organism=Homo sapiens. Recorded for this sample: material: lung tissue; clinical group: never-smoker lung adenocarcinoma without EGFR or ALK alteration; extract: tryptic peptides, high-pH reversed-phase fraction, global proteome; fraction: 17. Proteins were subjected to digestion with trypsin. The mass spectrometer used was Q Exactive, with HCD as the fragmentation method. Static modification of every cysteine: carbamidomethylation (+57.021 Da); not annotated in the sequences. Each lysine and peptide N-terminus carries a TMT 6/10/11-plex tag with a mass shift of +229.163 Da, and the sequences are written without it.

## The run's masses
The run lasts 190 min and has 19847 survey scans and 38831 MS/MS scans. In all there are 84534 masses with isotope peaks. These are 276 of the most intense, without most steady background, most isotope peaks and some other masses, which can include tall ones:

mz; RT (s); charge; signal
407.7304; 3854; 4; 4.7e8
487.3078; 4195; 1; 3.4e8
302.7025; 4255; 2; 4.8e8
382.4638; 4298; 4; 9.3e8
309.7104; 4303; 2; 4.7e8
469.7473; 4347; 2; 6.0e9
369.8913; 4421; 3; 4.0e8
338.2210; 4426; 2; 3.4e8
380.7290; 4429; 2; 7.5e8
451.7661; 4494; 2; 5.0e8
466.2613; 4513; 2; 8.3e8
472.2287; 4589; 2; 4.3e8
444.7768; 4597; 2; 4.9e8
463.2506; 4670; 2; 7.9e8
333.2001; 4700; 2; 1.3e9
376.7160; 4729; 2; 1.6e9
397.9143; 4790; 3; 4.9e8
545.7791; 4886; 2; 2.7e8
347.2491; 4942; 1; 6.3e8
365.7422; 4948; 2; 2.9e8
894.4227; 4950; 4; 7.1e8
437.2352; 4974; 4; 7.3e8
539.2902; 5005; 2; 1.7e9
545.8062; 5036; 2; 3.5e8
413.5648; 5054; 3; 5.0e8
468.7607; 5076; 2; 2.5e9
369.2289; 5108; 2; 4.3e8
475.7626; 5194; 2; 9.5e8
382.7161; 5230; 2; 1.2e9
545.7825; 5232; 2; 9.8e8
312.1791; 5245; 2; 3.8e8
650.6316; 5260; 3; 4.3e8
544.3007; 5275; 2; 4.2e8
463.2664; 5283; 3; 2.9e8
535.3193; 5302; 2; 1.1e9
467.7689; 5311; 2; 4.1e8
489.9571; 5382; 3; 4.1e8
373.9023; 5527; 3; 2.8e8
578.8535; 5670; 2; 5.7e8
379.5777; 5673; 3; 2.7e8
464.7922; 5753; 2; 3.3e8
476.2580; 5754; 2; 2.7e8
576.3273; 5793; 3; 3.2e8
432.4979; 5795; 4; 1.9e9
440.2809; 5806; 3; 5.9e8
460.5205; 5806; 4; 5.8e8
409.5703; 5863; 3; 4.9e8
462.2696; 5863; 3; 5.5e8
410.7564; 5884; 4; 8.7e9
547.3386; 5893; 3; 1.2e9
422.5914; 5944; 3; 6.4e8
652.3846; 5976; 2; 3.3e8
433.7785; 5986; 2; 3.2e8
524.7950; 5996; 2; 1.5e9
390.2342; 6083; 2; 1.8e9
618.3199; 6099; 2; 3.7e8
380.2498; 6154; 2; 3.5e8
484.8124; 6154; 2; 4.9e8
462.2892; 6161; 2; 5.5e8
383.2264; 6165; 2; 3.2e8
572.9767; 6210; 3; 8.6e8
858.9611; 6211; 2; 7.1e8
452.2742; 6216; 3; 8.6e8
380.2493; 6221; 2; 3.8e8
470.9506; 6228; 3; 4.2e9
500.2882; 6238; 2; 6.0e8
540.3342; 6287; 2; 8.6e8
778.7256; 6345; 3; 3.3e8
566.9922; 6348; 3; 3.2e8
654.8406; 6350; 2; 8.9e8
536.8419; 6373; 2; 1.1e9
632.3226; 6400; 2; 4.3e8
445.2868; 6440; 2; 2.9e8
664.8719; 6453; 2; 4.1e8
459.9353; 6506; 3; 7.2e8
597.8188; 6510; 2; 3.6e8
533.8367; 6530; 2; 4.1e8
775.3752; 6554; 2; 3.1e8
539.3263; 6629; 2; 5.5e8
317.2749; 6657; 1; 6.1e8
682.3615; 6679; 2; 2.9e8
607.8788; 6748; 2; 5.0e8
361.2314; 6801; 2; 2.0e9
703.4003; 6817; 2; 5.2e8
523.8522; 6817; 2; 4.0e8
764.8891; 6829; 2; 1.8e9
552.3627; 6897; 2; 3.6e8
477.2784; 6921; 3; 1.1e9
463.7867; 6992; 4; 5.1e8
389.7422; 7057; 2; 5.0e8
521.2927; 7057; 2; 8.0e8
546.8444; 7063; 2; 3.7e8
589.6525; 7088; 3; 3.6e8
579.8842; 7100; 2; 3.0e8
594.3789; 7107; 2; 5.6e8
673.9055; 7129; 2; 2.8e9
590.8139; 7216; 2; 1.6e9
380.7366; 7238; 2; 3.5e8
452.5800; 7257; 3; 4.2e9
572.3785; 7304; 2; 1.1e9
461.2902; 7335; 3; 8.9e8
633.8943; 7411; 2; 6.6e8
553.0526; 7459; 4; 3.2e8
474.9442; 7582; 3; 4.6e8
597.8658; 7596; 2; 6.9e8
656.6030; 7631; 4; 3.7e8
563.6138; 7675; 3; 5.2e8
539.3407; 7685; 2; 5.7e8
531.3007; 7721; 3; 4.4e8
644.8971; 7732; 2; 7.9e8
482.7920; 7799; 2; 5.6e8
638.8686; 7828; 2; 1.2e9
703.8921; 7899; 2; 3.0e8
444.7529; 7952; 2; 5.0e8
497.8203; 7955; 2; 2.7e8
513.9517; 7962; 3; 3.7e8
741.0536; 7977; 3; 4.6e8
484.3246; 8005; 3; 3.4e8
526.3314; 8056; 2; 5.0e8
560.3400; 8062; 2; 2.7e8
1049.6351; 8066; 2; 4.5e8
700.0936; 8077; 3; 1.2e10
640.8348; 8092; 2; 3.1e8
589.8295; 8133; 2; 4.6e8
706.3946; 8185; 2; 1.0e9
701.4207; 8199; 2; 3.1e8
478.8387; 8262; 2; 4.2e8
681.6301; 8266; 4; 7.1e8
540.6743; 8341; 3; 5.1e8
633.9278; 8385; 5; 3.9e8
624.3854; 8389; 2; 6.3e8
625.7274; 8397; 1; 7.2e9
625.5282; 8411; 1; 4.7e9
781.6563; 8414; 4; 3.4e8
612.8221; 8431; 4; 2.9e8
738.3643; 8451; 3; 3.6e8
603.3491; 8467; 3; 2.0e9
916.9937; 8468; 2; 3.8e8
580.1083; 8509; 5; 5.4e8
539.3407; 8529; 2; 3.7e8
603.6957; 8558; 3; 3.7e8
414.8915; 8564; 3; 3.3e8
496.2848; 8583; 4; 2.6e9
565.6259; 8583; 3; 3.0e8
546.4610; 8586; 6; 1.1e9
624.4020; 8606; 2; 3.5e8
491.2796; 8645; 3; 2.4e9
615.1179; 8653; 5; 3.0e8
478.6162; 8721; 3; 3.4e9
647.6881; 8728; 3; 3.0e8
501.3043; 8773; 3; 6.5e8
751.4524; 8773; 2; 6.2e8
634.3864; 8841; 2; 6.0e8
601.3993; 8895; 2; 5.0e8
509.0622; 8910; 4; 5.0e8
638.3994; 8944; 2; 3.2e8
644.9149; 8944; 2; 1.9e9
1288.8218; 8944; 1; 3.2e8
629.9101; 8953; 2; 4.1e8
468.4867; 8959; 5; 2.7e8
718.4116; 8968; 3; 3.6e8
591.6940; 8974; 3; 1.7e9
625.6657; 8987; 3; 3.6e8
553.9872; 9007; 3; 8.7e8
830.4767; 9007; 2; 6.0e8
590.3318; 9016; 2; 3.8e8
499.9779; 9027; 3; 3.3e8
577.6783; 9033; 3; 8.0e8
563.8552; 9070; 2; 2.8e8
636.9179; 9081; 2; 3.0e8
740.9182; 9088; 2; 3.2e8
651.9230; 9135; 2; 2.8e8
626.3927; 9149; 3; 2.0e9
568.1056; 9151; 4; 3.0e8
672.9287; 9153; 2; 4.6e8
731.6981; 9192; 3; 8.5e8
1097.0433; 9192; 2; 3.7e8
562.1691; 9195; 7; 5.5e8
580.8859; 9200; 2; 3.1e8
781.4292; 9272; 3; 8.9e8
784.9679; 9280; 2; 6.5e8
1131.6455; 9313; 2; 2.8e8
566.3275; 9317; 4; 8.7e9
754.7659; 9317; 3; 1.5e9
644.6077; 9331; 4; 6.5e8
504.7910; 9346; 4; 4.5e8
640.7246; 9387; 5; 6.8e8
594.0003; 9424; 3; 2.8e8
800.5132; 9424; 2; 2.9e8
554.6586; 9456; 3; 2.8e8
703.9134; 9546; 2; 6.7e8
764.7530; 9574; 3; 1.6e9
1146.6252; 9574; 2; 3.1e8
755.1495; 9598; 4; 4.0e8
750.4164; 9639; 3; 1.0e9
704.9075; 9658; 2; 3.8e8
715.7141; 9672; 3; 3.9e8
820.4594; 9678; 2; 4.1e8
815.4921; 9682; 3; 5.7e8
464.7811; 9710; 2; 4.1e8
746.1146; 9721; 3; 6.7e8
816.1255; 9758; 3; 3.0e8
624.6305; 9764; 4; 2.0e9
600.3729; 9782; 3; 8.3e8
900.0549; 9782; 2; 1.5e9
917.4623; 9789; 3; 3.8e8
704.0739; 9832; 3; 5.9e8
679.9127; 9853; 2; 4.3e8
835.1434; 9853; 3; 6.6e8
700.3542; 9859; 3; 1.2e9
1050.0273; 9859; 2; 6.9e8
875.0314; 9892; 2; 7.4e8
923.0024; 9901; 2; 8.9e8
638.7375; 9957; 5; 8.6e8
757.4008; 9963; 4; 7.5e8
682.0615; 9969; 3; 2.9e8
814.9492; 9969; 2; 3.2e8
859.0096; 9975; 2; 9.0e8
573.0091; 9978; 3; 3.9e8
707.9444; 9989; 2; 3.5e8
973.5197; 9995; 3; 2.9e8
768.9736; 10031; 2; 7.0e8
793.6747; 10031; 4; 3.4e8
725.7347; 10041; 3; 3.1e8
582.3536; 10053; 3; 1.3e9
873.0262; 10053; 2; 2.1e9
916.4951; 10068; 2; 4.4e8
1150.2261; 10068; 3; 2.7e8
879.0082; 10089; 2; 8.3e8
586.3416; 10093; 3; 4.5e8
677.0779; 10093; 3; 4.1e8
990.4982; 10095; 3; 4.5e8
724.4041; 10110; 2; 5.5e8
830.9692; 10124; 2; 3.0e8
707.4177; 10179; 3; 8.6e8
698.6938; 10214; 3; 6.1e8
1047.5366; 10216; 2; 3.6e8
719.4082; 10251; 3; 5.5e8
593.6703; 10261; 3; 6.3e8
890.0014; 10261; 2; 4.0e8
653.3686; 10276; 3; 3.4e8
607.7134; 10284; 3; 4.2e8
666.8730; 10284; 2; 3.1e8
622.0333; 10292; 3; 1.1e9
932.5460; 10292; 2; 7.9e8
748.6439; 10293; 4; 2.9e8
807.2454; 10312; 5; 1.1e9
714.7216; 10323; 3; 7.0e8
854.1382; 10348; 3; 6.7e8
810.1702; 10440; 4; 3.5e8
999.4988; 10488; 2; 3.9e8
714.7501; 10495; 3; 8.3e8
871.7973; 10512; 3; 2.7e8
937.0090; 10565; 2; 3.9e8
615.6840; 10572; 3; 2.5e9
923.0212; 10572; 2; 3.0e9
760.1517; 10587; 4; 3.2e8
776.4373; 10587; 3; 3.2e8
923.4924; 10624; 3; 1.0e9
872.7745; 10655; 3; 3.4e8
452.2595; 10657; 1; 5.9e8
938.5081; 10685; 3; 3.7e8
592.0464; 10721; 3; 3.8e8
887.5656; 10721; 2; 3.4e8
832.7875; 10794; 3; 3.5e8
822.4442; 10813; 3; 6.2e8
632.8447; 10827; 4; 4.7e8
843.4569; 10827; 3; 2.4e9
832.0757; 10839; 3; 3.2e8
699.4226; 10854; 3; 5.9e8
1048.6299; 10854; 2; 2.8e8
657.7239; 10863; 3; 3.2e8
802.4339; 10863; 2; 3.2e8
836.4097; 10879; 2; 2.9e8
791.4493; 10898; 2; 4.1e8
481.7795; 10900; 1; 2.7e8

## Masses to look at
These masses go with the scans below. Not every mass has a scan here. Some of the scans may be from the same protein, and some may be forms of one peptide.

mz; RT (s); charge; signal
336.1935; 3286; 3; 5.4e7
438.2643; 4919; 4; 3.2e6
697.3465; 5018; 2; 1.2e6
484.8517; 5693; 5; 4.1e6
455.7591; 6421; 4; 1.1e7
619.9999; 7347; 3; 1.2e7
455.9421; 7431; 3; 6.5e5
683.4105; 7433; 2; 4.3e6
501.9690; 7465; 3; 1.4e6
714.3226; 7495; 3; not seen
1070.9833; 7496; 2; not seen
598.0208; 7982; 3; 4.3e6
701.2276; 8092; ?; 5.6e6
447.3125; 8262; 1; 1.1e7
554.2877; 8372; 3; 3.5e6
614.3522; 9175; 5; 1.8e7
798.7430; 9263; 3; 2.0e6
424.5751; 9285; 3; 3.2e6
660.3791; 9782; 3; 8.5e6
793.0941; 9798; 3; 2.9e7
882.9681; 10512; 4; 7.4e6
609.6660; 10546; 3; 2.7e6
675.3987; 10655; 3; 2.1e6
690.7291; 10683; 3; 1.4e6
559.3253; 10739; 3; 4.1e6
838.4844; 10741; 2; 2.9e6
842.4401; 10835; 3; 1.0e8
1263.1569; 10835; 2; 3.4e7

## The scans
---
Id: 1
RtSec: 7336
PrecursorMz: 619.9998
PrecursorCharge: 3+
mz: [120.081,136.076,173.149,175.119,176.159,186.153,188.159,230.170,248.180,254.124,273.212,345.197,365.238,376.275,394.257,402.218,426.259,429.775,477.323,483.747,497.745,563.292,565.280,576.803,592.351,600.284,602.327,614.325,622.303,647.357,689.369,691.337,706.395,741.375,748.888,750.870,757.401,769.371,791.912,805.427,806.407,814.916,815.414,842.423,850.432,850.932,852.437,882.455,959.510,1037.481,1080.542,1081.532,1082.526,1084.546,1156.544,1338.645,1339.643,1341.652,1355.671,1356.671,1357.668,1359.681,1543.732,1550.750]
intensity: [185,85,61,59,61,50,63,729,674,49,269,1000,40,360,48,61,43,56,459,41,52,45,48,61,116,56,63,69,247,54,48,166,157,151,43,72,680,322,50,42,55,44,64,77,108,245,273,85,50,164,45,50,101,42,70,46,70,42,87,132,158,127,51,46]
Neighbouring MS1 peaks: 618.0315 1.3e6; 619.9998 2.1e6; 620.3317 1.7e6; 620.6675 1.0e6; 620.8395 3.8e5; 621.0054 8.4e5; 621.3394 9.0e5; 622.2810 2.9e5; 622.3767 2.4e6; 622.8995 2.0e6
Marked peaks: y1 +K (376.275); y2 +T (477.323); y3 +D (592.351); y4 +N (706.395); y9^2 (647.357); y11^2 +GY (757.401); b1 +N(deam) (345.197); b2 +G (402.218); b3 +Y (565.280); b4 +G (622.303); b5 +F (769.371); b6 +I (882.455); b8^2 +NR (576.803); b10^2 +ND (691.337); y4-NH3 (689.369); y6-NH3 (959.510); y11-NH3^2 (748.888); a5 (741.375); precursor-NH3^3 (614.325); immonium F (120.081); immonium Y (136.076); intact tag (230.170)
Interpretation: N(deam)GYGFINRNDTK
Probability: 0.99
From: Y-box-binding protein 1 (YBX1, P67809) (or a close relative)

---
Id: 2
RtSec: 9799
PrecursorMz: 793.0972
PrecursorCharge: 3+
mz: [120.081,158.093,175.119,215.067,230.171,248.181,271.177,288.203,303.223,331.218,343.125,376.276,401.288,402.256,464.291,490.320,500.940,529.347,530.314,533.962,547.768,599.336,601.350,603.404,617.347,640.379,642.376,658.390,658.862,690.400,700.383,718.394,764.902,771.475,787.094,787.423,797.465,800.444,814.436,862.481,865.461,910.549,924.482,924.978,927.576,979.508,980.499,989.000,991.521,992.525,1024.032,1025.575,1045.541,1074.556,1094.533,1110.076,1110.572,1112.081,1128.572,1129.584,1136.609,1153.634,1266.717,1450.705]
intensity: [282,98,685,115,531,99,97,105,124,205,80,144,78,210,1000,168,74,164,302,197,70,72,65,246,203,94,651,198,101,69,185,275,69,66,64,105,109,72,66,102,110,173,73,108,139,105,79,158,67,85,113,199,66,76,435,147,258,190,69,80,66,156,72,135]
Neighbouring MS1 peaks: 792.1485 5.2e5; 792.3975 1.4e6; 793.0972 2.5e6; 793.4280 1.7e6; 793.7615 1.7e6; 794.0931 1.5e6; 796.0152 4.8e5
Marked peaks: y1 +R (175.119); y2 +L (288.203); y3 +I (401.288); y4 +Q (529.347); y5 +E (658.390); y7 +LR (927.576); y7^2 (464.291); y10^2 +LQD (642.376); y15^2 (924.482); y17^2 +AQ (1024.032); b1 +T (331.218); b2 +A (402.256); b3 +Q (530.314); b4 +S (617.347); b5 +T (718.394); b6 +F (865.461); b7 +N (979.508); b8 +D (1094.533); b11 +LQD (1450.705); b14^2 +LRE (924.978); b15^2 +Q (989.000); b16^2 +I (1045.541); y1-NH3 (158.093); y2-NH3 (271.177); y5-H2O (640.379); y6-NH3 (797.465); y7-NH3 (910.549); y8-NH3 (1025.575); y9-NH3 (1153.634); y10-NH3 (1266.717); b4-H2O (599.336); b5-H2O (700.383); a1 (303.223); a5 (690.400); precursor-H2O^3 (787.094); precursor-NH3^3 (787.423); immonium F (120.081); intact tag (230.171)
Interpretation: TAQSTFNDLQDLREQILR
Probability: 0.99
From: Ras-related protein Rap-1A (RAP1A, P62834) (or a close relative)

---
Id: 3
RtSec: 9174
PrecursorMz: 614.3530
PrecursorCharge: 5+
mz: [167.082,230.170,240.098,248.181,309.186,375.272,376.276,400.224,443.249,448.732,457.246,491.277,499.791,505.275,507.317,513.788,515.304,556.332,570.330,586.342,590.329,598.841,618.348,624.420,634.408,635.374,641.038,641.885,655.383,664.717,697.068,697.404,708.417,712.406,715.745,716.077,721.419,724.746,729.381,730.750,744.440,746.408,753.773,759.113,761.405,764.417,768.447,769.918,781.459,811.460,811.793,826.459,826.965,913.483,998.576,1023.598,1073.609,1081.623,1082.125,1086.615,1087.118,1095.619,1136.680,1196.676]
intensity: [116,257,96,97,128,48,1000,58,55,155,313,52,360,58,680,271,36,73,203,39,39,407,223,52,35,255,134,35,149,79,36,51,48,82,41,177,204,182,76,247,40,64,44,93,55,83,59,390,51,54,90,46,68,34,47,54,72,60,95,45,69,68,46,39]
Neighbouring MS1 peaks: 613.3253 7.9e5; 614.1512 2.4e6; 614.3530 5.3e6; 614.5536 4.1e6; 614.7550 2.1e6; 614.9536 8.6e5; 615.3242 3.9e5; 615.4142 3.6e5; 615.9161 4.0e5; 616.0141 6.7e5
Marked peaks: y1 +K (376.276); y2 +M (507.317); y3 +Q (635.374); y4 +E (764.417); y10^2 (708.417); b4^2 (400.224); b5 +N (913.483); b5^2 (457.246); b6^2 +I (513.788); b7^2 +I (570.330); b8 +G (1196.676); b8^2 (598.841); b9^2 +I (655.383); b10^2 +N (712.406); b11^2 +D (769.918); b12^2 +I (826.459); b14^3 +IR (641.038); b15^3 +A (664.717); b16^3 +P (697.068); b17^2 +T (1095.619); b17^3 (730.750); b18^3 +I (768.447); b19^3 +E (811.460); y3-NH3 (618.348); y4-H2O (746.408); b5-NH3^2 (448.732); b6-NH3^2 (505.275); b8-NH3^2 (590.329); b11-NH3^2 (761.405); b17-H2O^2 (1086.615); b17-NH3^2 (1087.118); intact tag (230.170); b16^3 M+1 (697.404); b19^3 M+1 (811.793); b12^2 M+1 (826.965)
Interpretation: FRHENIIGINDIIRAPTIEQMK as its M+1 isotope
Probability: 0.99
From: Mitogen-activated protein kinase 1 (MAPK1, P28482)

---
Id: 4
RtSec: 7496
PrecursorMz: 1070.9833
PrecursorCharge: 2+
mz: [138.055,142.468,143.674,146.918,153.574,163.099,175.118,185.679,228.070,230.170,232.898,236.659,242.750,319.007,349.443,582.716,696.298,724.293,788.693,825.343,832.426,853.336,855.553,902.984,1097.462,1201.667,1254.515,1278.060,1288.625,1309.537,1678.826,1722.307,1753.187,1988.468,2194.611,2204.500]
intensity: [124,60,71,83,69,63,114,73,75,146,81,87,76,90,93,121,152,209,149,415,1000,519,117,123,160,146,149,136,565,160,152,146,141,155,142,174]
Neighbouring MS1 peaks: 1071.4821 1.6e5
Marked peaks: y1 +R (175.118); y8 (832.426); y12 (1288.625); b4 (724.293); b5 +E (853.336); b7 +PF (1097.462); b9 +PD (1309.537); a4 (696.298); a5 (825.343); intact tag (230.170)
Interpretation: CSSCEPFPDGATNNLSR
Probability: 0.90
From: B-cell lymphoma/leukemia 10 (BCL10, O95999)

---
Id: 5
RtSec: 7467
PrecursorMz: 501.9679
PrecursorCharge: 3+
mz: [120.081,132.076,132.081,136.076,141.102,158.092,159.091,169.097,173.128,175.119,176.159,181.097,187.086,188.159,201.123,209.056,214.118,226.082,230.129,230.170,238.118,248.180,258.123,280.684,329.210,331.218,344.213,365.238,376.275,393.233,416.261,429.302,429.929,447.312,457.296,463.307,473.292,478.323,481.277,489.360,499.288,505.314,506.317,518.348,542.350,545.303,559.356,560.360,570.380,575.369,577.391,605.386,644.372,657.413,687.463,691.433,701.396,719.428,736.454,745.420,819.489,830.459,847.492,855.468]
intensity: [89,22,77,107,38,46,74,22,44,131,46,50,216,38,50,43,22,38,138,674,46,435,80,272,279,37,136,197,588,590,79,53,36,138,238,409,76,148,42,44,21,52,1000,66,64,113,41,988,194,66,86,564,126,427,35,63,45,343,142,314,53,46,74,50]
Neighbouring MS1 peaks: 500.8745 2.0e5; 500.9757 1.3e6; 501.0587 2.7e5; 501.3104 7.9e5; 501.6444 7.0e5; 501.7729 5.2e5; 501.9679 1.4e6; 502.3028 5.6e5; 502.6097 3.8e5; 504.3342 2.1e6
Marked peaks: y1 +K (376.275); y2 +S (463.307); y3 +P (560.360); y3^2 (280.684); y4 +P (657.413); y4^2 (329.210); b1 +Y (393.233); b2 +L (506.317); b3 +V (605.386); b4 +N (719.428); b5 +Q (847.492); y3-H2O (542.350); b5-NH3 (830.459); a1 (365.238); a2 (478.323); a3 (577.391); a4 (691.433); a5 (819.489); VN internal (214.118); immonium Y (136.076); intact tag (230.170)
Interpretation: YLVNQPPSK
Probability: 0.99
From: Long-chain fatty acid transport protein 3 (SLC27A3, Q5K4L6)

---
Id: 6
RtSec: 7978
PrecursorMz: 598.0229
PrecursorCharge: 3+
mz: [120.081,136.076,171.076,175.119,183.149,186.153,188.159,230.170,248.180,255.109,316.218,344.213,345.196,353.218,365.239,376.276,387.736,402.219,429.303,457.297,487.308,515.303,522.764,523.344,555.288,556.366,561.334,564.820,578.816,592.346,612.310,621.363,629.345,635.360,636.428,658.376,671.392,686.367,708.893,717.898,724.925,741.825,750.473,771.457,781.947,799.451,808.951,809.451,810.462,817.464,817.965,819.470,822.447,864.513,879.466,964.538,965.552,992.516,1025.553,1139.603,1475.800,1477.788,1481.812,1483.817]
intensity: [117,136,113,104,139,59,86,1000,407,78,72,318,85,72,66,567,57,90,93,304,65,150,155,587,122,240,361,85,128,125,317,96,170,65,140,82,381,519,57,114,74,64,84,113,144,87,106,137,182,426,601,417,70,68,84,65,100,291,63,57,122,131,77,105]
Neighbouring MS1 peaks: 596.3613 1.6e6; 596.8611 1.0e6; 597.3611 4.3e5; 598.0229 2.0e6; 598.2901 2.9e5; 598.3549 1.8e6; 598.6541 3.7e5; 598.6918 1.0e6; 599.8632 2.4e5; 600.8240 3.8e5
Marked peaks: y1 +K (376.276); y2 +F (523.344); y3 +L (636.428); y4 +N (750.473); y5 +N (864.513); y7^2 +RT (561.334); y10^2 +IVD (724.925); b1 +N (344.213); b2 +I (457.297); b3 +V (556.366); b4 +D (671.392); b8^2 (578.816); b9^2 +L (635.360); b10^2 +F (708.893); b5-NH3 (810.462); b7-NH3 (1025.553); b8-NH3 (1139.603); a1 (316.218); a2 (429.303); precursor-NH3^3 (592.346); immonium F (120.081); intact tag (230.170)
Interpretation: NIVDRTNNLFK
Probability: 0.99
From: Transcription initiation factor IIB (GTF2B, Q00403)

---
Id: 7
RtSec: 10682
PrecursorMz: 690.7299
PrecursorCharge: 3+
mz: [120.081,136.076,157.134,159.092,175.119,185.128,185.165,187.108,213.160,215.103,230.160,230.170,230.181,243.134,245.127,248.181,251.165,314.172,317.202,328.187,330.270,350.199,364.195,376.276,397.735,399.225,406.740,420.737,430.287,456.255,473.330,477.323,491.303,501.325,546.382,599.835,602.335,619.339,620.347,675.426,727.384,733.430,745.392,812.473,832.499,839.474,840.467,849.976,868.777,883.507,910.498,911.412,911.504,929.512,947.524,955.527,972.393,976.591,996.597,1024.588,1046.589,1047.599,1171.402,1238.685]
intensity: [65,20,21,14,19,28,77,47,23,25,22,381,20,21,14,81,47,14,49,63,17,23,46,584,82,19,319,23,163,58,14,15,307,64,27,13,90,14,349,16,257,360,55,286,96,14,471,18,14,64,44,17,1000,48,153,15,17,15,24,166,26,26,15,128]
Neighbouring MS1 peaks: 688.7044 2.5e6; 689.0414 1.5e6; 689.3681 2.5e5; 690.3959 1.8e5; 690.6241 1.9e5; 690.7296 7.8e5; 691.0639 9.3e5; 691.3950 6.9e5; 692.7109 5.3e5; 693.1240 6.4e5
Marked peaks: y1 +K (376.276); y2 +D (491.303); y3 +E (620.347); y4 +L (733.430); y5 +V (832.499); y6 +D (947.524); y7 +V (1046.589); b1 +S (317.202); b2 +L (430.287); b3 +A (501.325); b5 +D(-h2o)E (727.384); b6 +L (840.467); b7 +A (911.504); b8 +L (1024.588); b10 +VD (1238.685); y3-H2O (602.335); y6-H2O (929.512); a3 (473.330); a6 (812.473); a7 (883.507); a8 (996.597); LA-CO internal (157.134); LA internal (185.128); LV-CO internal (185.165); VD-CO internal (187.108); LV internal (213.160); VD internal (215.103); EL internal (243.134); ELA internal (314.172); LVD internal (328.187); ALVD internal (399.225); intact tag (230.170); y7 M+1 (1047.599)
Interpretation: SLAD(-h2o)ELALVDVLEDK
Probability: 0.55
Runners-up: SLADE(-h2o)LALVDVLEDK, 0.35
Localization is not certain.
From: L-lactate dehydrogenase B chain (LDHB, P07195)

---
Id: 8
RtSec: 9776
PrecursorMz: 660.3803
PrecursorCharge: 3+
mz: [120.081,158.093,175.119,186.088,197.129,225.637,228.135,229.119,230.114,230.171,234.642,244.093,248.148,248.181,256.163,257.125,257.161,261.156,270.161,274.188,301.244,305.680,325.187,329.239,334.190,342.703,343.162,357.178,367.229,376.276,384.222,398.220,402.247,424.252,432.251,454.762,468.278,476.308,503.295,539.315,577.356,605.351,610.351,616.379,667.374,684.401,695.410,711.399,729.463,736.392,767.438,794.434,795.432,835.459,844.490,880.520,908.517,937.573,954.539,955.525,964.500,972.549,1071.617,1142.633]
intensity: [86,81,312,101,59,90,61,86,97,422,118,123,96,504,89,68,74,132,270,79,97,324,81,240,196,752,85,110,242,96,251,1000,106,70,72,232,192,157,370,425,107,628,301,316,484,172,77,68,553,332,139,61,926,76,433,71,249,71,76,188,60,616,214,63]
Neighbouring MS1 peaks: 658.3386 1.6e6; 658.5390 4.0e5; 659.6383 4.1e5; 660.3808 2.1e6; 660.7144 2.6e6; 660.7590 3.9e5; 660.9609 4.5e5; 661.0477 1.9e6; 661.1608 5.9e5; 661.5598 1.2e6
Marked peaks: y1 +R (175.119); y2 +V (274.188); y3 +Q (402.247); y4 +T (503.295); y5 +L (616.379); y6 +L (729.463); y7 +D (844.490); y8 +Q (972.549); y9 +V (1071.617); b1 +H (367.229); b2 +T (468.278); b2^2 (234.642); b3 +A (539.315); b3^2 (270.161); b4 +A (610.351); b4^2 (305.680); b5 +G (667.374); b5^2 (334.190); b6 +Q (795.432); b6^2 (398.220); b7 +L (908.517); b7^2 (454.762); y1-NH3 (158.093); y2-NH3 (257.161); y8-H2O (954.539); y8-NH3 (955.525); b2-H2O^2 (225.637); b3-H2O^2 (261.156); b5-H2O^2 (325.187); a6 (767.438); a7 (880.520); GQ internal (186.088); VQ internal (228.135); DL internal (229.119); TQ internal (230.114); QD internal (244.093); AGQ internal (257.125); VQD internal (343.162); QDL internal (357.178); intact tag (230.171)
Interpretation: HTAAGQLVQDLLTQVR
Probability: 0.99
From: Ras and Rab interactor 1 (RIN1, Q13671)

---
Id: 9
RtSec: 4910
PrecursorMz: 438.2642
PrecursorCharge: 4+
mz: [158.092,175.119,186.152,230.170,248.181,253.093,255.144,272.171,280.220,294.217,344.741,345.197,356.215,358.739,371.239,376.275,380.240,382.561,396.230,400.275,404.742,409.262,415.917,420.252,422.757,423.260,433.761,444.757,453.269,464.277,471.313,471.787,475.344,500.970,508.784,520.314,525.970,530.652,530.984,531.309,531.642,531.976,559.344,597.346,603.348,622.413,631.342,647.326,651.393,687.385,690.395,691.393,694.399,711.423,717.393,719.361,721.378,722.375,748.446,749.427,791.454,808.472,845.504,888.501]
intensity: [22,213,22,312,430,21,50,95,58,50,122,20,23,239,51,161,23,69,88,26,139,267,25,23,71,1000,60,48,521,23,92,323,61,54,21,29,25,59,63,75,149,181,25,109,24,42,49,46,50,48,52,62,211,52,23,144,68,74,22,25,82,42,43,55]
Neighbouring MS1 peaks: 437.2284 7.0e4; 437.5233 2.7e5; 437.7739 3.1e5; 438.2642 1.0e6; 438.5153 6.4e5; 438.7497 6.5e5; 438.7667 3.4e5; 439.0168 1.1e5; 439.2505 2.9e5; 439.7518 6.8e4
Marked peaks: y1 +R (175.119); y2 +P (272.171); y3 +V (371.239); y6 +PSR (711.423); y6^2 (356.215); y7 +P (808.472); y7^2 (404.742); y8^2 +P (453.269); b1^2 +K (294.217); b2^2 +E (358.739); b3 +E (845.504); b3^2 (423.260); b4^2 +P (471.787); b5^2 +P (520.314); y1-NH3 (158.092); y2-NH3 (255.144); y5-NH3 (597.346); y6-NH3 (694.399); y7-NH3 (791.454); y7-NH3^2 (396.230); y8-NH3 (888.501); y8-NH3^2 (444.757); y9-H2O^2 (508.784); b7-H2O^2 (603.348); precursor-H2O^4 (433.761); intact tag (230.170)
Interpretation: KEEPPPSRVPR
Probability: 0.99
From: Arf-GAP with Rho-GAP domain, ANK repeat and PH domain-containing protein 1 (ARAP1, Q96P48)

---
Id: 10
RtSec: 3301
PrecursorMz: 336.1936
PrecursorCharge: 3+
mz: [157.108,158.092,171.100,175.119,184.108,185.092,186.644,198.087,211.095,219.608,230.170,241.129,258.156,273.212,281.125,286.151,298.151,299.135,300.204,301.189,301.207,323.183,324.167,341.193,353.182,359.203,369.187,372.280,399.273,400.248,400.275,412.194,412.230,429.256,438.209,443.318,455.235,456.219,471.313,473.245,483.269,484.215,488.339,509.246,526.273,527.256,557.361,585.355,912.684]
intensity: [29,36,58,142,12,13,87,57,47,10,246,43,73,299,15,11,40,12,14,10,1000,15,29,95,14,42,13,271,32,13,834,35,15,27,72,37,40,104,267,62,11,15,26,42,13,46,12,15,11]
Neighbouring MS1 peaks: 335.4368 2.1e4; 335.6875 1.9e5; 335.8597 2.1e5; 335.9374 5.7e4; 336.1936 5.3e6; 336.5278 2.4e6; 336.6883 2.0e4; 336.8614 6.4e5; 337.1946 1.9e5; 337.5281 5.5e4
Marked peaks: none
Interpretation: unidentified

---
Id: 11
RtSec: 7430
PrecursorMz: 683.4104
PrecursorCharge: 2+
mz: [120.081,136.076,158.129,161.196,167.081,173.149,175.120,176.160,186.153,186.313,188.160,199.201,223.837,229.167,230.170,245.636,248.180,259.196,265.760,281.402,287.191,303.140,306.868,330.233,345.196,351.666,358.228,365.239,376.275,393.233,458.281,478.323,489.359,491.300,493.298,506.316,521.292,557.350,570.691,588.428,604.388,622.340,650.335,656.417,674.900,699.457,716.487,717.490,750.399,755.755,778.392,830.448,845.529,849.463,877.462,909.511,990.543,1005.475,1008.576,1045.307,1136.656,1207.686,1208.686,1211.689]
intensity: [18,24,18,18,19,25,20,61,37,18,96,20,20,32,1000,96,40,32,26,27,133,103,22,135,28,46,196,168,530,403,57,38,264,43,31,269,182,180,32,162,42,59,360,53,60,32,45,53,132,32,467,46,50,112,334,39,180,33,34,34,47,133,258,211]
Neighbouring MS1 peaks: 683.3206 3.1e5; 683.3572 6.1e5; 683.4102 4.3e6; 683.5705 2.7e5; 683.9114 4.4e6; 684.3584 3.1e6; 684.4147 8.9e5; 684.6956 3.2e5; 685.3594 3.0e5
Marked peaks: y1 +K (376.275); y2 +I (489.359); y3 +V (588.428); y4 +Q (716.487); y5 +E (845.529); b1 +G (287.191); b2 +A (358.228); b3 +Y (521.292); b4 +E (650.335); b5 +Q (778.392); b6 +V (877.462); b7 +I (990.543); y4-NH3 (699.457); a1 (259.196); a2 (330.233); a3 (493.298); a4 (622.340); a5 (750.399); a6 (849.463); precursor-NH3^2 (674.900); immonium Y (136.076); intact tag (230.170)
Interpretation: GAYEQVIK
Probability: 0.99
From: Calcium-transporting ATPase type 2C member 1 (ATP2C1, P98194)

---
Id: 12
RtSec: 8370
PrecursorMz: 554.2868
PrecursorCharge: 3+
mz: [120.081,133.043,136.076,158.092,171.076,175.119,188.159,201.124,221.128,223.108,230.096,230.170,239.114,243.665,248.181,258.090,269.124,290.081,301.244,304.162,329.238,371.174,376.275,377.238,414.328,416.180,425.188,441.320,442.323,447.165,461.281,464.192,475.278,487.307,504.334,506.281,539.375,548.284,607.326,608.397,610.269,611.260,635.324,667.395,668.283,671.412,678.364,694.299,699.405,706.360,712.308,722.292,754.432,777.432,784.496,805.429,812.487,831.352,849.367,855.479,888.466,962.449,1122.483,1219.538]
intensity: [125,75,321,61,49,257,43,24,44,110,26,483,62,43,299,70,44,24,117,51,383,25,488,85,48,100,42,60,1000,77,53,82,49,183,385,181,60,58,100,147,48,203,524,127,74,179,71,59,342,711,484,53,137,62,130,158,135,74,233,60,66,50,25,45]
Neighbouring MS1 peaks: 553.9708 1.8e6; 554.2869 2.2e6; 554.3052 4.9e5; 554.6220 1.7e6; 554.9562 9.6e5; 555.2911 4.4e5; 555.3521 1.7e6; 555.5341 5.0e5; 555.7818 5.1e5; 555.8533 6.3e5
Marked peaks: y1 +R (175.119); y2 +E (304.162); y3 +C (464.192); y4 +F (611.260); y5 +T (712.308); y6 +H (849.367); y6^2 (425.188); y7 +L (962.449); y8 +C (1122.483); y9 +P (1219.538); y9^2 (610.269); b1 +V (329.238); b2 +L (442.323); b3 +P (539.375); b4 +C (699.405); b5 +L (812.487); b6^2 +H (475.278); y1-NH3 (158.092); y3-NH3 (447.165); y5-H2O (694.299); y6-H2O (831.352); y6-H2O^2 (416.180); a1 (301.244); a2 (414.328); a4 (671.412); a5 (784.496); precursor-H2O^3 (548.284); PC-CO internal (230.096); HT internal (239.114); PC internal (258.090); CE internal (290.081); LPC internal (371.174); immonium F (120.081); immonium C(cam) (133.043); intact tag (230.170)
Interpretation: VLPCLHTFCER
Probability: 0.99
From: Tripartite motif-containing protein 3 (TRIM3, O75382) (or a close relative)

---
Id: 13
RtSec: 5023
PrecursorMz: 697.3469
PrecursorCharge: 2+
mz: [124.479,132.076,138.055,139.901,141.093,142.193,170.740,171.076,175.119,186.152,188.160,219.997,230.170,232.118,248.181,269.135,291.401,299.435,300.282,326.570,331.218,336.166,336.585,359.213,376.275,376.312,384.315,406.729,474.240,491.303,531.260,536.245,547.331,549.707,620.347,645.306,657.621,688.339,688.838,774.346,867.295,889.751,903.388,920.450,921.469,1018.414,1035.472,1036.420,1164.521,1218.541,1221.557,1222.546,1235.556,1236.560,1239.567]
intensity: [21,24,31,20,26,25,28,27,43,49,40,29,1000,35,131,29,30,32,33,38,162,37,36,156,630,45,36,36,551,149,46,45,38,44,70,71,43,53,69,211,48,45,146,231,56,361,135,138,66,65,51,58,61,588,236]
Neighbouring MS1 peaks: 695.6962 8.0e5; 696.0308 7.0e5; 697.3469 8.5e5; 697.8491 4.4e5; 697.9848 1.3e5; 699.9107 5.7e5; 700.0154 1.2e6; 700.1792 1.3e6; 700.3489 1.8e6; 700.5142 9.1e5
Marked peaks: y1 +K (376.275); y2 +D (491.303); y3 +E (620.347); y6 +GNE (920.450); y7 +D (1035.472); b1 +E (359.213); b2 +D (474.240); b3 +G (531.260); b4 +N (645.306); b5 +E (774.346); b6 +E (903.388); b7 +D (1018.414); a1 (331.218); precursor-H2O^2 (688.339); precursor-NH3^2 (688.838); intact tag (230.170)
Interpretation: EDGNEEDK
Probability: 0.99
From: Y-box-binding protein 1 (YBX1, P67809)

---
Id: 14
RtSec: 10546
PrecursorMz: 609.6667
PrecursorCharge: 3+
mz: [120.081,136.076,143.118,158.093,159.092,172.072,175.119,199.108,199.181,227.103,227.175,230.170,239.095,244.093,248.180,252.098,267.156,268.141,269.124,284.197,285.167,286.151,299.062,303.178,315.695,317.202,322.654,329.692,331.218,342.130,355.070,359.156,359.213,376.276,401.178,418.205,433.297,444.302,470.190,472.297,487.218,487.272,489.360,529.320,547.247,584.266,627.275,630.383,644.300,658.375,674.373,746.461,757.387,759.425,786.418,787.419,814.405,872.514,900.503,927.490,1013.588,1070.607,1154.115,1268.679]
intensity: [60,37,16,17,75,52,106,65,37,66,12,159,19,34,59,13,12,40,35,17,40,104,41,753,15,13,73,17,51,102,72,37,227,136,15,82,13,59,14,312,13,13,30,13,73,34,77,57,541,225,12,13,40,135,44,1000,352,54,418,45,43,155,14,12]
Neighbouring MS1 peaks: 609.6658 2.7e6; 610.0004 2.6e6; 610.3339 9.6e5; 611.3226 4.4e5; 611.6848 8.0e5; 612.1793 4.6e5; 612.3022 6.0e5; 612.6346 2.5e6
Marked peaks: y1 +R (175.119); y2 +Q (303.178); y3 +D (418.205); y4 +E (547.247); y5 +P (644.300); y5^2 (322.654); y6 +I (757.387); y7 +G (814.405); y8 +I (927.490); b1 +E (359.213); b2 +I (472.297); b3 +W (658.375); b4 +E (787.419); b5 +L (900.503); b6 +I (1013.588); b7 +G (1070.607); y1-NH3 (158.093); y2-H2O (285.167); y2-NH3 (286.151); y3-NH3 (401.178); y5-NH3 (627.275); a1 (331.218); a2 (444.302); a3 (630.383); a4 (759.425); a5 (872.514); PE-CO internal (199.108); LI-CO internal (199.181); PE internal (227.103); LI internal (227.175); DQ internal (244.093); LIG internal (284.197); PED internal (342.130); PEDQ internal (470.190); immonium W (159.092); intact tag (230.170)
Interpretation: EIWELIGIPEDQR
Probability: 0.99
From: Protein regulator of cytokinesis 1 (PRC1, O43663)

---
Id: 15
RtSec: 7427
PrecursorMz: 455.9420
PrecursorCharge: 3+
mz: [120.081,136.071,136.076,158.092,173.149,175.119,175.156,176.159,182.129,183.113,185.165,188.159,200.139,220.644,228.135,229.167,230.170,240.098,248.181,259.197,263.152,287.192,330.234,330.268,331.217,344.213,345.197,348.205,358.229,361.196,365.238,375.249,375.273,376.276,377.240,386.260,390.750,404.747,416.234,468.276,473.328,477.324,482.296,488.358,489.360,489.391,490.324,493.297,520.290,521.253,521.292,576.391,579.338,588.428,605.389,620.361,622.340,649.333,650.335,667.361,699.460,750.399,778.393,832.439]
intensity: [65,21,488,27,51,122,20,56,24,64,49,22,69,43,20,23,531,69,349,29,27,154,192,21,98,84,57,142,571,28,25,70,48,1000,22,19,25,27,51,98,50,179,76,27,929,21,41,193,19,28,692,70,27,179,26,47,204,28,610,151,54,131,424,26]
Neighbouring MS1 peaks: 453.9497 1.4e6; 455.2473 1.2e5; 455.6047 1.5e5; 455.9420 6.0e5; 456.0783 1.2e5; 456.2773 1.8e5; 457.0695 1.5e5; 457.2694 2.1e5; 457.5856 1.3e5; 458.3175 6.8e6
Same neutral mass as scan 11, at another charge and at about the same time. Shared peaks include that scan's b1, b2, b3, b4, b5, y1, y2 and y3.
Marked peaks: y1 +K (376.276); y2 +I (489.360); y3 +V (588.428); b1 +G (287.192); b2 +A (358.229); b3 +Y (521.292); b4 +E (650.335); b5 +Q (778.393); y4-NH3 (699.460); a1 (259.197); a2 (330.234); a3 (493.297); a4 (622.340); a5 (750.399); QV-CO internal (200.139); QV internal (228.135); immonium Y (136.076); intact tag (230.170)
Interpretation: GAYEQVIK
Probability: 0.99
From: Calcium-transporting ATPase type 2C member 1 (ATP2C1, P98194)

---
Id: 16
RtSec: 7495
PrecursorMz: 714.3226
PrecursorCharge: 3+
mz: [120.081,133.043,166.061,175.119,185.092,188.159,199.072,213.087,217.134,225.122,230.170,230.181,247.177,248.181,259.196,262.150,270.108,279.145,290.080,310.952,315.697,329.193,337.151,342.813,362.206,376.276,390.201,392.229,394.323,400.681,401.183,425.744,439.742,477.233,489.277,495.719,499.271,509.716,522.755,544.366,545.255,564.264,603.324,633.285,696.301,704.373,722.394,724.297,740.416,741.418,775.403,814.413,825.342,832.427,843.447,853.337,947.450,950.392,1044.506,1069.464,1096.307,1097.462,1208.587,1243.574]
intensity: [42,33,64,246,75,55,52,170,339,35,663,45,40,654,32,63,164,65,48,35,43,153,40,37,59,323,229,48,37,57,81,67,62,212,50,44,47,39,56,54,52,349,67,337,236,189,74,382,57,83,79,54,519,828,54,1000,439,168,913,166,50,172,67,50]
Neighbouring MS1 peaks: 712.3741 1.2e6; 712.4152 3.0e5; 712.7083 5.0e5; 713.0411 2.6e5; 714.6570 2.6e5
Same neutral mass as scan 4, in a different charge state and at about the same time. The peaks in common include scan 4's b4, b5, b7, y1 and y8.
Marked peaks: y1 +R (175.119); y2 +S (262.150); y4 +NL (489.277); y5 +N (603.324); y6 +T (704.373); y7 +A (775.403); y8 +G (832.427); y9 +D (947.450); y10 +P (1044.506); y10^2 (522.755); b1 +C (390.201); b2 +S (477.233); b3 +S (564.264); b4 +C (724.297); b5 +E (853.337); b6 +P (950.392); b7 +F (1097.462); y8-H2O (814.413); a1 (362.206); a4 (696.301); a5 (825.342); a7 (1069.464); PD-CO internal (185.092); PD internal (213.087); PDG internal (270.108); CE internal (290.080); immonium F (120.081); immonium C(cam) (133.043); intact tag (230.170)
Interpretation: CSSCEPFPDGATNNLSR
Probability: 0.99
From: B-cell lymphoma/leukemia 10 (BCL10, O95999)

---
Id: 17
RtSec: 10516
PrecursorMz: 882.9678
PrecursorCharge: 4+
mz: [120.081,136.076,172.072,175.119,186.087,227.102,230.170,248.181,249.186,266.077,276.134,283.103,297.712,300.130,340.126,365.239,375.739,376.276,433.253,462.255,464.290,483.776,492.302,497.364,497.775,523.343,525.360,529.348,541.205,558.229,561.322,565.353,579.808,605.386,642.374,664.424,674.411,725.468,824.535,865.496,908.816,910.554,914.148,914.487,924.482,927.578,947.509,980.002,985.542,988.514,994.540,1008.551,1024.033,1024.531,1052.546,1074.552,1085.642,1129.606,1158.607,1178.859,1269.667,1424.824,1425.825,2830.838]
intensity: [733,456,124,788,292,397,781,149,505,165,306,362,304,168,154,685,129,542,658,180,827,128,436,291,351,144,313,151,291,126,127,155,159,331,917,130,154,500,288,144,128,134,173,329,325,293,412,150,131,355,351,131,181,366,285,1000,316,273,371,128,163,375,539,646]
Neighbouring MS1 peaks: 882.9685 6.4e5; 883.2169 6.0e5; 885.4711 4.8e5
Marked peaks: y1 +R (175.119); y4 +QIL (529.348); y7 +LRE (927.578); y7^2 (464.290); y10^2 +LQD (642.374); y15^2 (924.482); y16^2 +Q (988.514); y17^2 +A (1024.033); y18^2 +T (1074.552); y7-NH3 (910.554); y16-NH3^2 (980.002); GFA internal (276.134); immonium F (120.081); immonium Y (136.076); intact tag (230.170); y17^2 M+1 (1024.531)
Interpretation: NGQGFALVYSITAQSTFNDLQDLREQILR as its M+2 isotope
Probability: 0.75
Runners-up: N(deam)GQGFALVYSITAQSTFNDLQDLREQILR as its M+1 isotope, 0.10
Deamidation and a 13C precursor both add about 1 Da.
From: Ras-related protein Rap-1A (RAP1A, P62834) (or a close relative)

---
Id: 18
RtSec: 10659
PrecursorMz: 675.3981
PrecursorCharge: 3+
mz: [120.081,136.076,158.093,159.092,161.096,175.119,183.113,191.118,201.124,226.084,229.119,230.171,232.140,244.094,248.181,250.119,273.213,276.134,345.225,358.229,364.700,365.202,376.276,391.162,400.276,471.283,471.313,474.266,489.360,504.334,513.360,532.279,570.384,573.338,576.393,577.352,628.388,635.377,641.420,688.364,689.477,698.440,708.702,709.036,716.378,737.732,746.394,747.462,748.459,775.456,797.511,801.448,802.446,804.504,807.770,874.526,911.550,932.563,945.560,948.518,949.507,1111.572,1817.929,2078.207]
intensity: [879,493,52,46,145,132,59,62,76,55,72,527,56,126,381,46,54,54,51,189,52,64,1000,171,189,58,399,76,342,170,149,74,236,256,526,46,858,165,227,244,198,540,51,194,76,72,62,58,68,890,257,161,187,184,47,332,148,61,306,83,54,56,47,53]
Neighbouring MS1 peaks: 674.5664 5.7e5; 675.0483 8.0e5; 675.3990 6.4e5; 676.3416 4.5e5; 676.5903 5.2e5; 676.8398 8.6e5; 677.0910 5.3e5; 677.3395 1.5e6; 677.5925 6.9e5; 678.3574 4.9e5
Marked peaks: y1 +K (376.276); y2 +I (489.360); y3 +S (576.393); y4 +I (689.477); y5 +D (804.504); y6 +Q (932.563); b2 +AV (400.276); b3 +I (513.360); b4 +D (628.388); b5 +F (775.456); b6 +V (874.526); b7 +A (945.560); a1 (273.213); a5 (747.462); IS-H2O internal (183.113); IS internal (201.124); ID internal (229.119); QD internal (244.094); FQ internal (276.134); FQD internal (391.162); immonium F (120.081); intact tag (230.171)
Interpretation: AVIDFVAFQDISIK
Probability: 0.99
From: Tumor necrosis factor receptor superfamily member 6B (TNFRSF6B, O95407)

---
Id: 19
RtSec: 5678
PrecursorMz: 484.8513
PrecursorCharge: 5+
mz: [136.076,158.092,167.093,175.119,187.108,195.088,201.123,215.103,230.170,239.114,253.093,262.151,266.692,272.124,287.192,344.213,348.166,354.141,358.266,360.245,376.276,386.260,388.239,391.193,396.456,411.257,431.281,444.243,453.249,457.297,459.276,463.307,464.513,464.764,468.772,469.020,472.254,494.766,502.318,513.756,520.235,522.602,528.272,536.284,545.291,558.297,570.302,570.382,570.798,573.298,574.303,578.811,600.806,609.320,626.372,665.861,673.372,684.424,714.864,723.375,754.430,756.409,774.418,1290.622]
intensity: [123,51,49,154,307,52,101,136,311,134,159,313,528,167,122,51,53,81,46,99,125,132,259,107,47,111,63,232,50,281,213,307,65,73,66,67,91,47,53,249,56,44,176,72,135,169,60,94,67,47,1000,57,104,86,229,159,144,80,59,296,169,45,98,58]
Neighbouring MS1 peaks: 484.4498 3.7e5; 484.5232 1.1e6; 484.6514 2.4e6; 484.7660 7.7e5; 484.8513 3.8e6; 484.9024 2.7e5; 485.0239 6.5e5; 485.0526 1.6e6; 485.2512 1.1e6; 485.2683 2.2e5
Marked peaks: y1 +R (175.119); y2 +S (262.151); y3 +E (391.193); y4 +E (520.235); b1 +G (287.192); b2 +T (388.239); b3 +A (459.276); b4 +D (574.303); b5 +V (673.372); b6 +T (774.418); b8^2 +HD (513.756); b9^2 +L (570.302); y1-NH3 (158.092); b6-H2O (756.409); a2 (360.245); a3 (431.281); THD internal (354.141); intact tag (230.170)
Interpretation: GTADVTHDLQEM(ox)KEESR
Probability: 0.90
From: Solute carrier family 2, facilitated glucose transporter member 1 (SLC2A1, P11166)

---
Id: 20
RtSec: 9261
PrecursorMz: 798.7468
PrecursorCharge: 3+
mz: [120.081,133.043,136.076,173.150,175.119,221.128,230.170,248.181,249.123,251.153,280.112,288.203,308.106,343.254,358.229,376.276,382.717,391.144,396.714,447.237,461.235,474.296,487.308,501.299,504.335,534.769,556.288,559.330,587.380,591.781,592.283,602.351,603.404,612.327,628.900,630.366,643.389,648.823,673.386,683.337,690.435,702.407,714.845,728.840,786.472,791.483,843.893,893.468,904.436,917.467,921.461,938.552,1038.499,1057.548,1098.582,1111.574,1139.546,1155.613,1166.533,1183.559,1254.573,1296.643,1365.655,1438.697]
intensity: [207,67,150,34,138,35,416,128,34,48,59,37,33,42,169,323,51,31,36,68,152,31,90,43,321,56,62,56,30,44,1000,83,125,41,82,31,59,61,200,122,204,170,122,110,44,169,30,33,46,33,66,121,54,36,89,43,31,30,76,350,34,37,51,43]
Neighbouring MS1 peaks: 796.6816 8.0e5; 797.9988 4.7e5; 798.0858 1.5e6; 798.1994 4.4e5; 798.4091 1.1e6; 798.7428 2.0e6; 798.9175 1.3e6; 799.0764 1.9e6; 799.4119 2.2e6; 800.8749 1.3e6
Marked peaks: y1 +K (376.276); y2 +Q (504.335); y3 +V (603.404); y4 +S (690.435); y5 +T (791.483); y6 +F (938.552); y7 +C (1098.582); b2 +RD (501.299); b2^2 (251.153); b5^2 +AGY (396.714); b6 +E (921.461); b6^2 (461.235); b7^2 +F (534.769); b8 +D (1183.559); b8^2 (592.283); b9 +I (1296.643); b9^2 (648.823); b10^2 +C (728.840); y2-NH3 (487.308); b4-NH3 (612.327); b6-NH3 (904.436); b8-NH3 (1166.533); b12-H2O^2 (843.893); a6 (893.468); FT-CO internal (221.128); FT internal (249.123); CF-CO internal (280.112); CF internal (308.106); immonium F (120.081); immonium C(cam) (133.043); immonium Y (136.076); intact tag (230.170)
Interpretation: RDAGYEFDICFTSVQK
Probability: 0.99
From: Phosphoglycerate mutase 1 (PGAM1, P18669)

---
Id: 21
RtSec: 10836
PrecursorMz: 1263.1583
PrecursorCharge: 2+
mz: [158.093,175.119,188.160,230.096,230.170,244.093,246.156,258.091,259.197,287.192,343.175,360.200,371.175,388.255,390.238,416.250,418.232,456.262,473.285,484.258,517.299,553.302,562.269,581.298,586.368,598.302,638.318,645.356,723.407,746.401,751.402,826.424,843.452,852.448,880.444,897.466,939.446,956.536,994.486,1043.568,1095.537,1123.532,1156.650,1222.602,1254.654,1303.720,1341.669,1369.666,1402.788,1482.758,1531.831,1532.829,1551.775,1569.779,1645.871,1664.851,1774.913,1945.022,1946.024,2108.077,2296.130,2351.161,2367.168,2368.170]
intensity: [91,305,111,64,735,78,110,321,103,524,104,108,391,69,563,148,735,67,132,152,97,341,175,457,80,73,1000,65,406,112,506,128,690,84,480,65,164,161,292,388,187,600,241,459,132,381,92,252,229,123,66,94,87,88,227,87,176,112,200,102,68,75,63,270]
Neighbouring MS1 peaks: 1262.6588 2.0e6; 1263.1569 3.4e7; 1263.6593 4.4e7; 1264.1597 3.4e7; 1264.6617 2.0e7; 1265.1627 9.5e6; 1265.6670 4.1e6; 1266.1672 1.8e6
Marked peaks: y1 +R (175.119); y2 +A (246.156); y3 +N (360.200); y4 +L (473.285); y5 +I (586.368); y6 +C (746.401); y7 +P (843.452); y8 +L (956.536); y9 +S (1043.568); y10 +L (1156.650); y11 +F (1303.720); y12 +V (1402.788); y13 +E (1531.831); y14 +N (1645.871); y15 +E (1774.913); y17 +GI (1945.022); y18 +Y (2108.077); b1 +G (287.192); b2 +M (418.232); b3 +Y (581.298); b4 +G (638.318); b5 +I (751.402); b6 +E (880.444); b7 +N (994.486); b8 +E (1123.532); b9 +V (1222.602); b10 +F (1369.666); b11 +L (1482.758); b12 +S (1569.779); y1-NH3 (158.093); y3-NH3 (343.175); y4-NH3 (456.262); y7-NH3 (826.424); b12-H2O (1551.775); b13-H2O (1664.851); a1 (259.197); a2 (390.238); a3 (553.302); a5 (723.407); a6 (852.448); a8 (1095.537); a10 (1341.669); precursor-NH3^2 (1254.654); PC-CO internal (230.096); EN internal (244.093); PC internal (258.091); LPC internal (371.175); LPCI internal (484.258); PCILN internal (598.302); intact tag (230.170); y13 M+1 (1532.829); y17 M+1 (1946.024)
Interpretation: GMYGIENEVFLSLPCILNAR
Probability: 0.99
From: L-lactate dehydrogenase B chain (LDHB, P07195)

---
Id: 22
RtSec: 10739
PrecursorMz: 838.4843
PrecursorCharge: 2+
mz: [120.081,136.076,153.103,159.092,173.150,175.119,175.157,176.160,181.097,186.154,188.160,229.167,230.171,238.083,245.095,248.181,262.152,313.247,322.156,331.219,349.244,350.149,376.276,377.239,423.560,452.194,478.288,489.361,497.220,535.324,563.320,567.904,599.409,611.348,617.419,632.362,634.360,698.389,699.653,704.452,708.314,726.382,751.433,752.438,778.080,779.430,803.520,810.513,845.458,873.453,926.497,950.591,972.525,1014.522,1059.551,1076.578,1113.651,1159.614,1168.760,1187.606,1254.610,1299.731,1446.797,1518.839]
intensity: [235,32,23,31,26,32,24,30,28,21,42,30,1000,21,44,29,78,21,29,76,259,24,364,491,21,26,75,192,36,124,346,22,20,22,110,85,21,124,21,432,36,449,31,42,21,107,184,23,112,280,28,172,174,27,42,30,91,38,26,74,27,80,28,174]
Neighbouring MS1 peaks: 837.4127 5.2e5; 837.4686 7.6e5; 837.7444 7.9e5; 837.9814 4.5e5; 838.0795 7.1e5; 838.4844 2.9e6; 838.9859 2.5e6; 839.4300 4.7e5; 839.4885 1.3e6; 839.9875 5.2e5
Marked peaks: y1 +K (376.276); y2 +L (489.361); y3 +Q (617.419); y4 +S (704.452); y5 +V (803.520); y6 +F (950.591); y7 +Y (1113.651); y8 +W (1299.731); b1 +F (377.239); b2 +W (563.320); b3 +Y (726.382); b4 +F (873.453); b5 +V (972.525); b6 +S (1059.551); b7 +Q (1187.606); y3-H2O (599.409); a1 (349.244); a2 (535.324); a3 (698.389); a4 (845.458); a7 (1159.614); WY-CO internal (322.156); WY internal (350.149); WYF internal (497.220); immonium F (120.081); immonium Y (136.076); immonium W (159.092); intact tag (230.171)
Interpretation: FWYFVSQLK
Probability: 0.99
From: Large ribosomal subunit protein eL20 (RPL18A, Q02543)

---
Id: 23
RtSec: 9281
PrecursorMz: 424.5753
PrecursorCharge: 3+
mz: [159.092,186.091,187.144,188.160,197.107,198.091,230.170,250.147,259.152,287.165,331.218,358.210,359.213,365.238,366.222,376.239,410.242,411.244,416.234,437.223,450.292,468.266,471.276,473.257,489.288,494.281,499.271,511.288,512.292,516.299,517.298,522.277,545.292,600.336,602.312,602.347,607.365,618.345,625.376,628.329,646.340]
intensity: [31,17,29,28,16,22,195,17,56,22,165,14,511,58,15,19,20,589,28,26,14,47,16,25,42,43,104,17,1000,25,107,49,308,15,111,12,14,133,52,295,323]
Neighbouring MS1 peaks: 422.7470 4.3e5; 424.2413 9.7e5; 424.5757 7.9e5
Marked peaks: none
Interpretation: none found

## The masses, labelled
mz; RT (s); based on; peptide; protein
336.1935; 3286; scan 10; no label; -
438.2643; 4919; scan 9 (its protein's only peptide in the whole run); KEEPPPSRVPR; ARAP1 (rests on one peptide)
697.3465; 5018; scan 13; EDGNEEDK; YBX1
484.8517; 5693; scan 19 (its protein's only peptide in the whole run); GTADVTHDLQEM(ox)KEESR; SLC2A1 (rests on one peptide)
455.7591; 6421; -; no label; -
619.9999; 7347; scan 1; N(deam)GYGFINRNDTK; YBX1 (or a close relative)
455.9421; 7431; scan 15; GAYEQVIK; ATP2C1
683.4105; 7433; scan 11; GAYEQVIK; ATP2C1
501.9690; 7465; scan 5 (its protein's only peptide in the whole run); YLVNQPPSK; SLC27A3 (rests on one peptide)
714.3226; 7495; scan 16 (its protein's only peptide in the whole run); CSSCEPFPDGATNNLSR; BCL10 (rests on one peptide)
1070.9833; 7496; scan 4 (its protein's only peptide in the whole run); CSSCEPFPDGATNNLSR; BCL10 (rests on one peptide)
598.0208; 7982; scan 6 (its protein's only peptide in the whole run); NIVDRTNNLFK; GTF2B (rests on one peptide)
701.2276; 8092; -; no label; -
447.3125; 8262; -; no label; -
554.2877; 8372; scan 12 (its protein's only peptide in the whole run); VLPCLHTFCER; TRIM3 (or a close relative) (rests on one peptide)
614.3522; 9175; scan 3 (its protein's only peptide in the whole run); FRHENIIGINDIIRAPTIEQMK as its M+1 isotope; MAPK1 (rests on one peptide)
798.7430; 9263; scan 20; RDAGYEFDICFTSVQK; PGAM1
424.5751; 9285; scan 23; no label; -
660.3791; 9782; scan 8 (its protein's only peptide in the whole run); HTAAGQLVQDLLTQVR; RIN1 (rests on one peptide)
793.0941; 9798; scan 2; TAQSTFNDLQDLREQILR; RAP1A (or a close relative)
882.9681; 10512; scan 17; NGQGFALVYSITAQSTFNDLQDLREQILR as its M+2 isotope (uncertain); RAP1A (or a close relative)
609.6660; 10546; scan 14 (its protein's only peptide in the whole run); EIWELIGIPEDQR; PRC1 (rests on one peptide)
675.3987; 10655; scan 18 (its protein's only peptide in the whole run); AVIDFVAFQDISIK; TNFRSF6B (rests on one peptide)
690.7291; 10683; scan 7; SLAD(-h2o)ELALVDVLEDK (site uncertain); LDHB
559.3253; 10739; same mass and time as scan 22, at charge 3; FWYFVSQLK; RPL18A
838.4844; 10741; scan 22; FWYFVSQLK; RPL18A
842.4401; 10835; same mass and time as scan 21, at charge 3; GMYGIENEVFLSLPCILNAR; LDHB
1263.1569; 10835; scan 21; GMYGIENEVFLSLPCILNAR; LDHB

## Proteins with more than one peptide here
- Scans 1 and 13: 2 peptides of Y-box-binding protein 1 (YBX1, P67809). These scans cover residues 70-81 and 257-264 of its 324 residues. 1 of the peptides could also come from a close relative.
- Scans 2 and 17: 2 peptides of Ras-related protein Rap-1A (RAP1A, P62834). These scans cover residues 74-102 of its 184 residues. Each could also come from a close relative.
- Scans 7 and 21: 2 peptides of L-lactate dehydrogenase B chain (LDHB, P07195). These scans cover residues 44-58 and 280-299 of its 334 residues.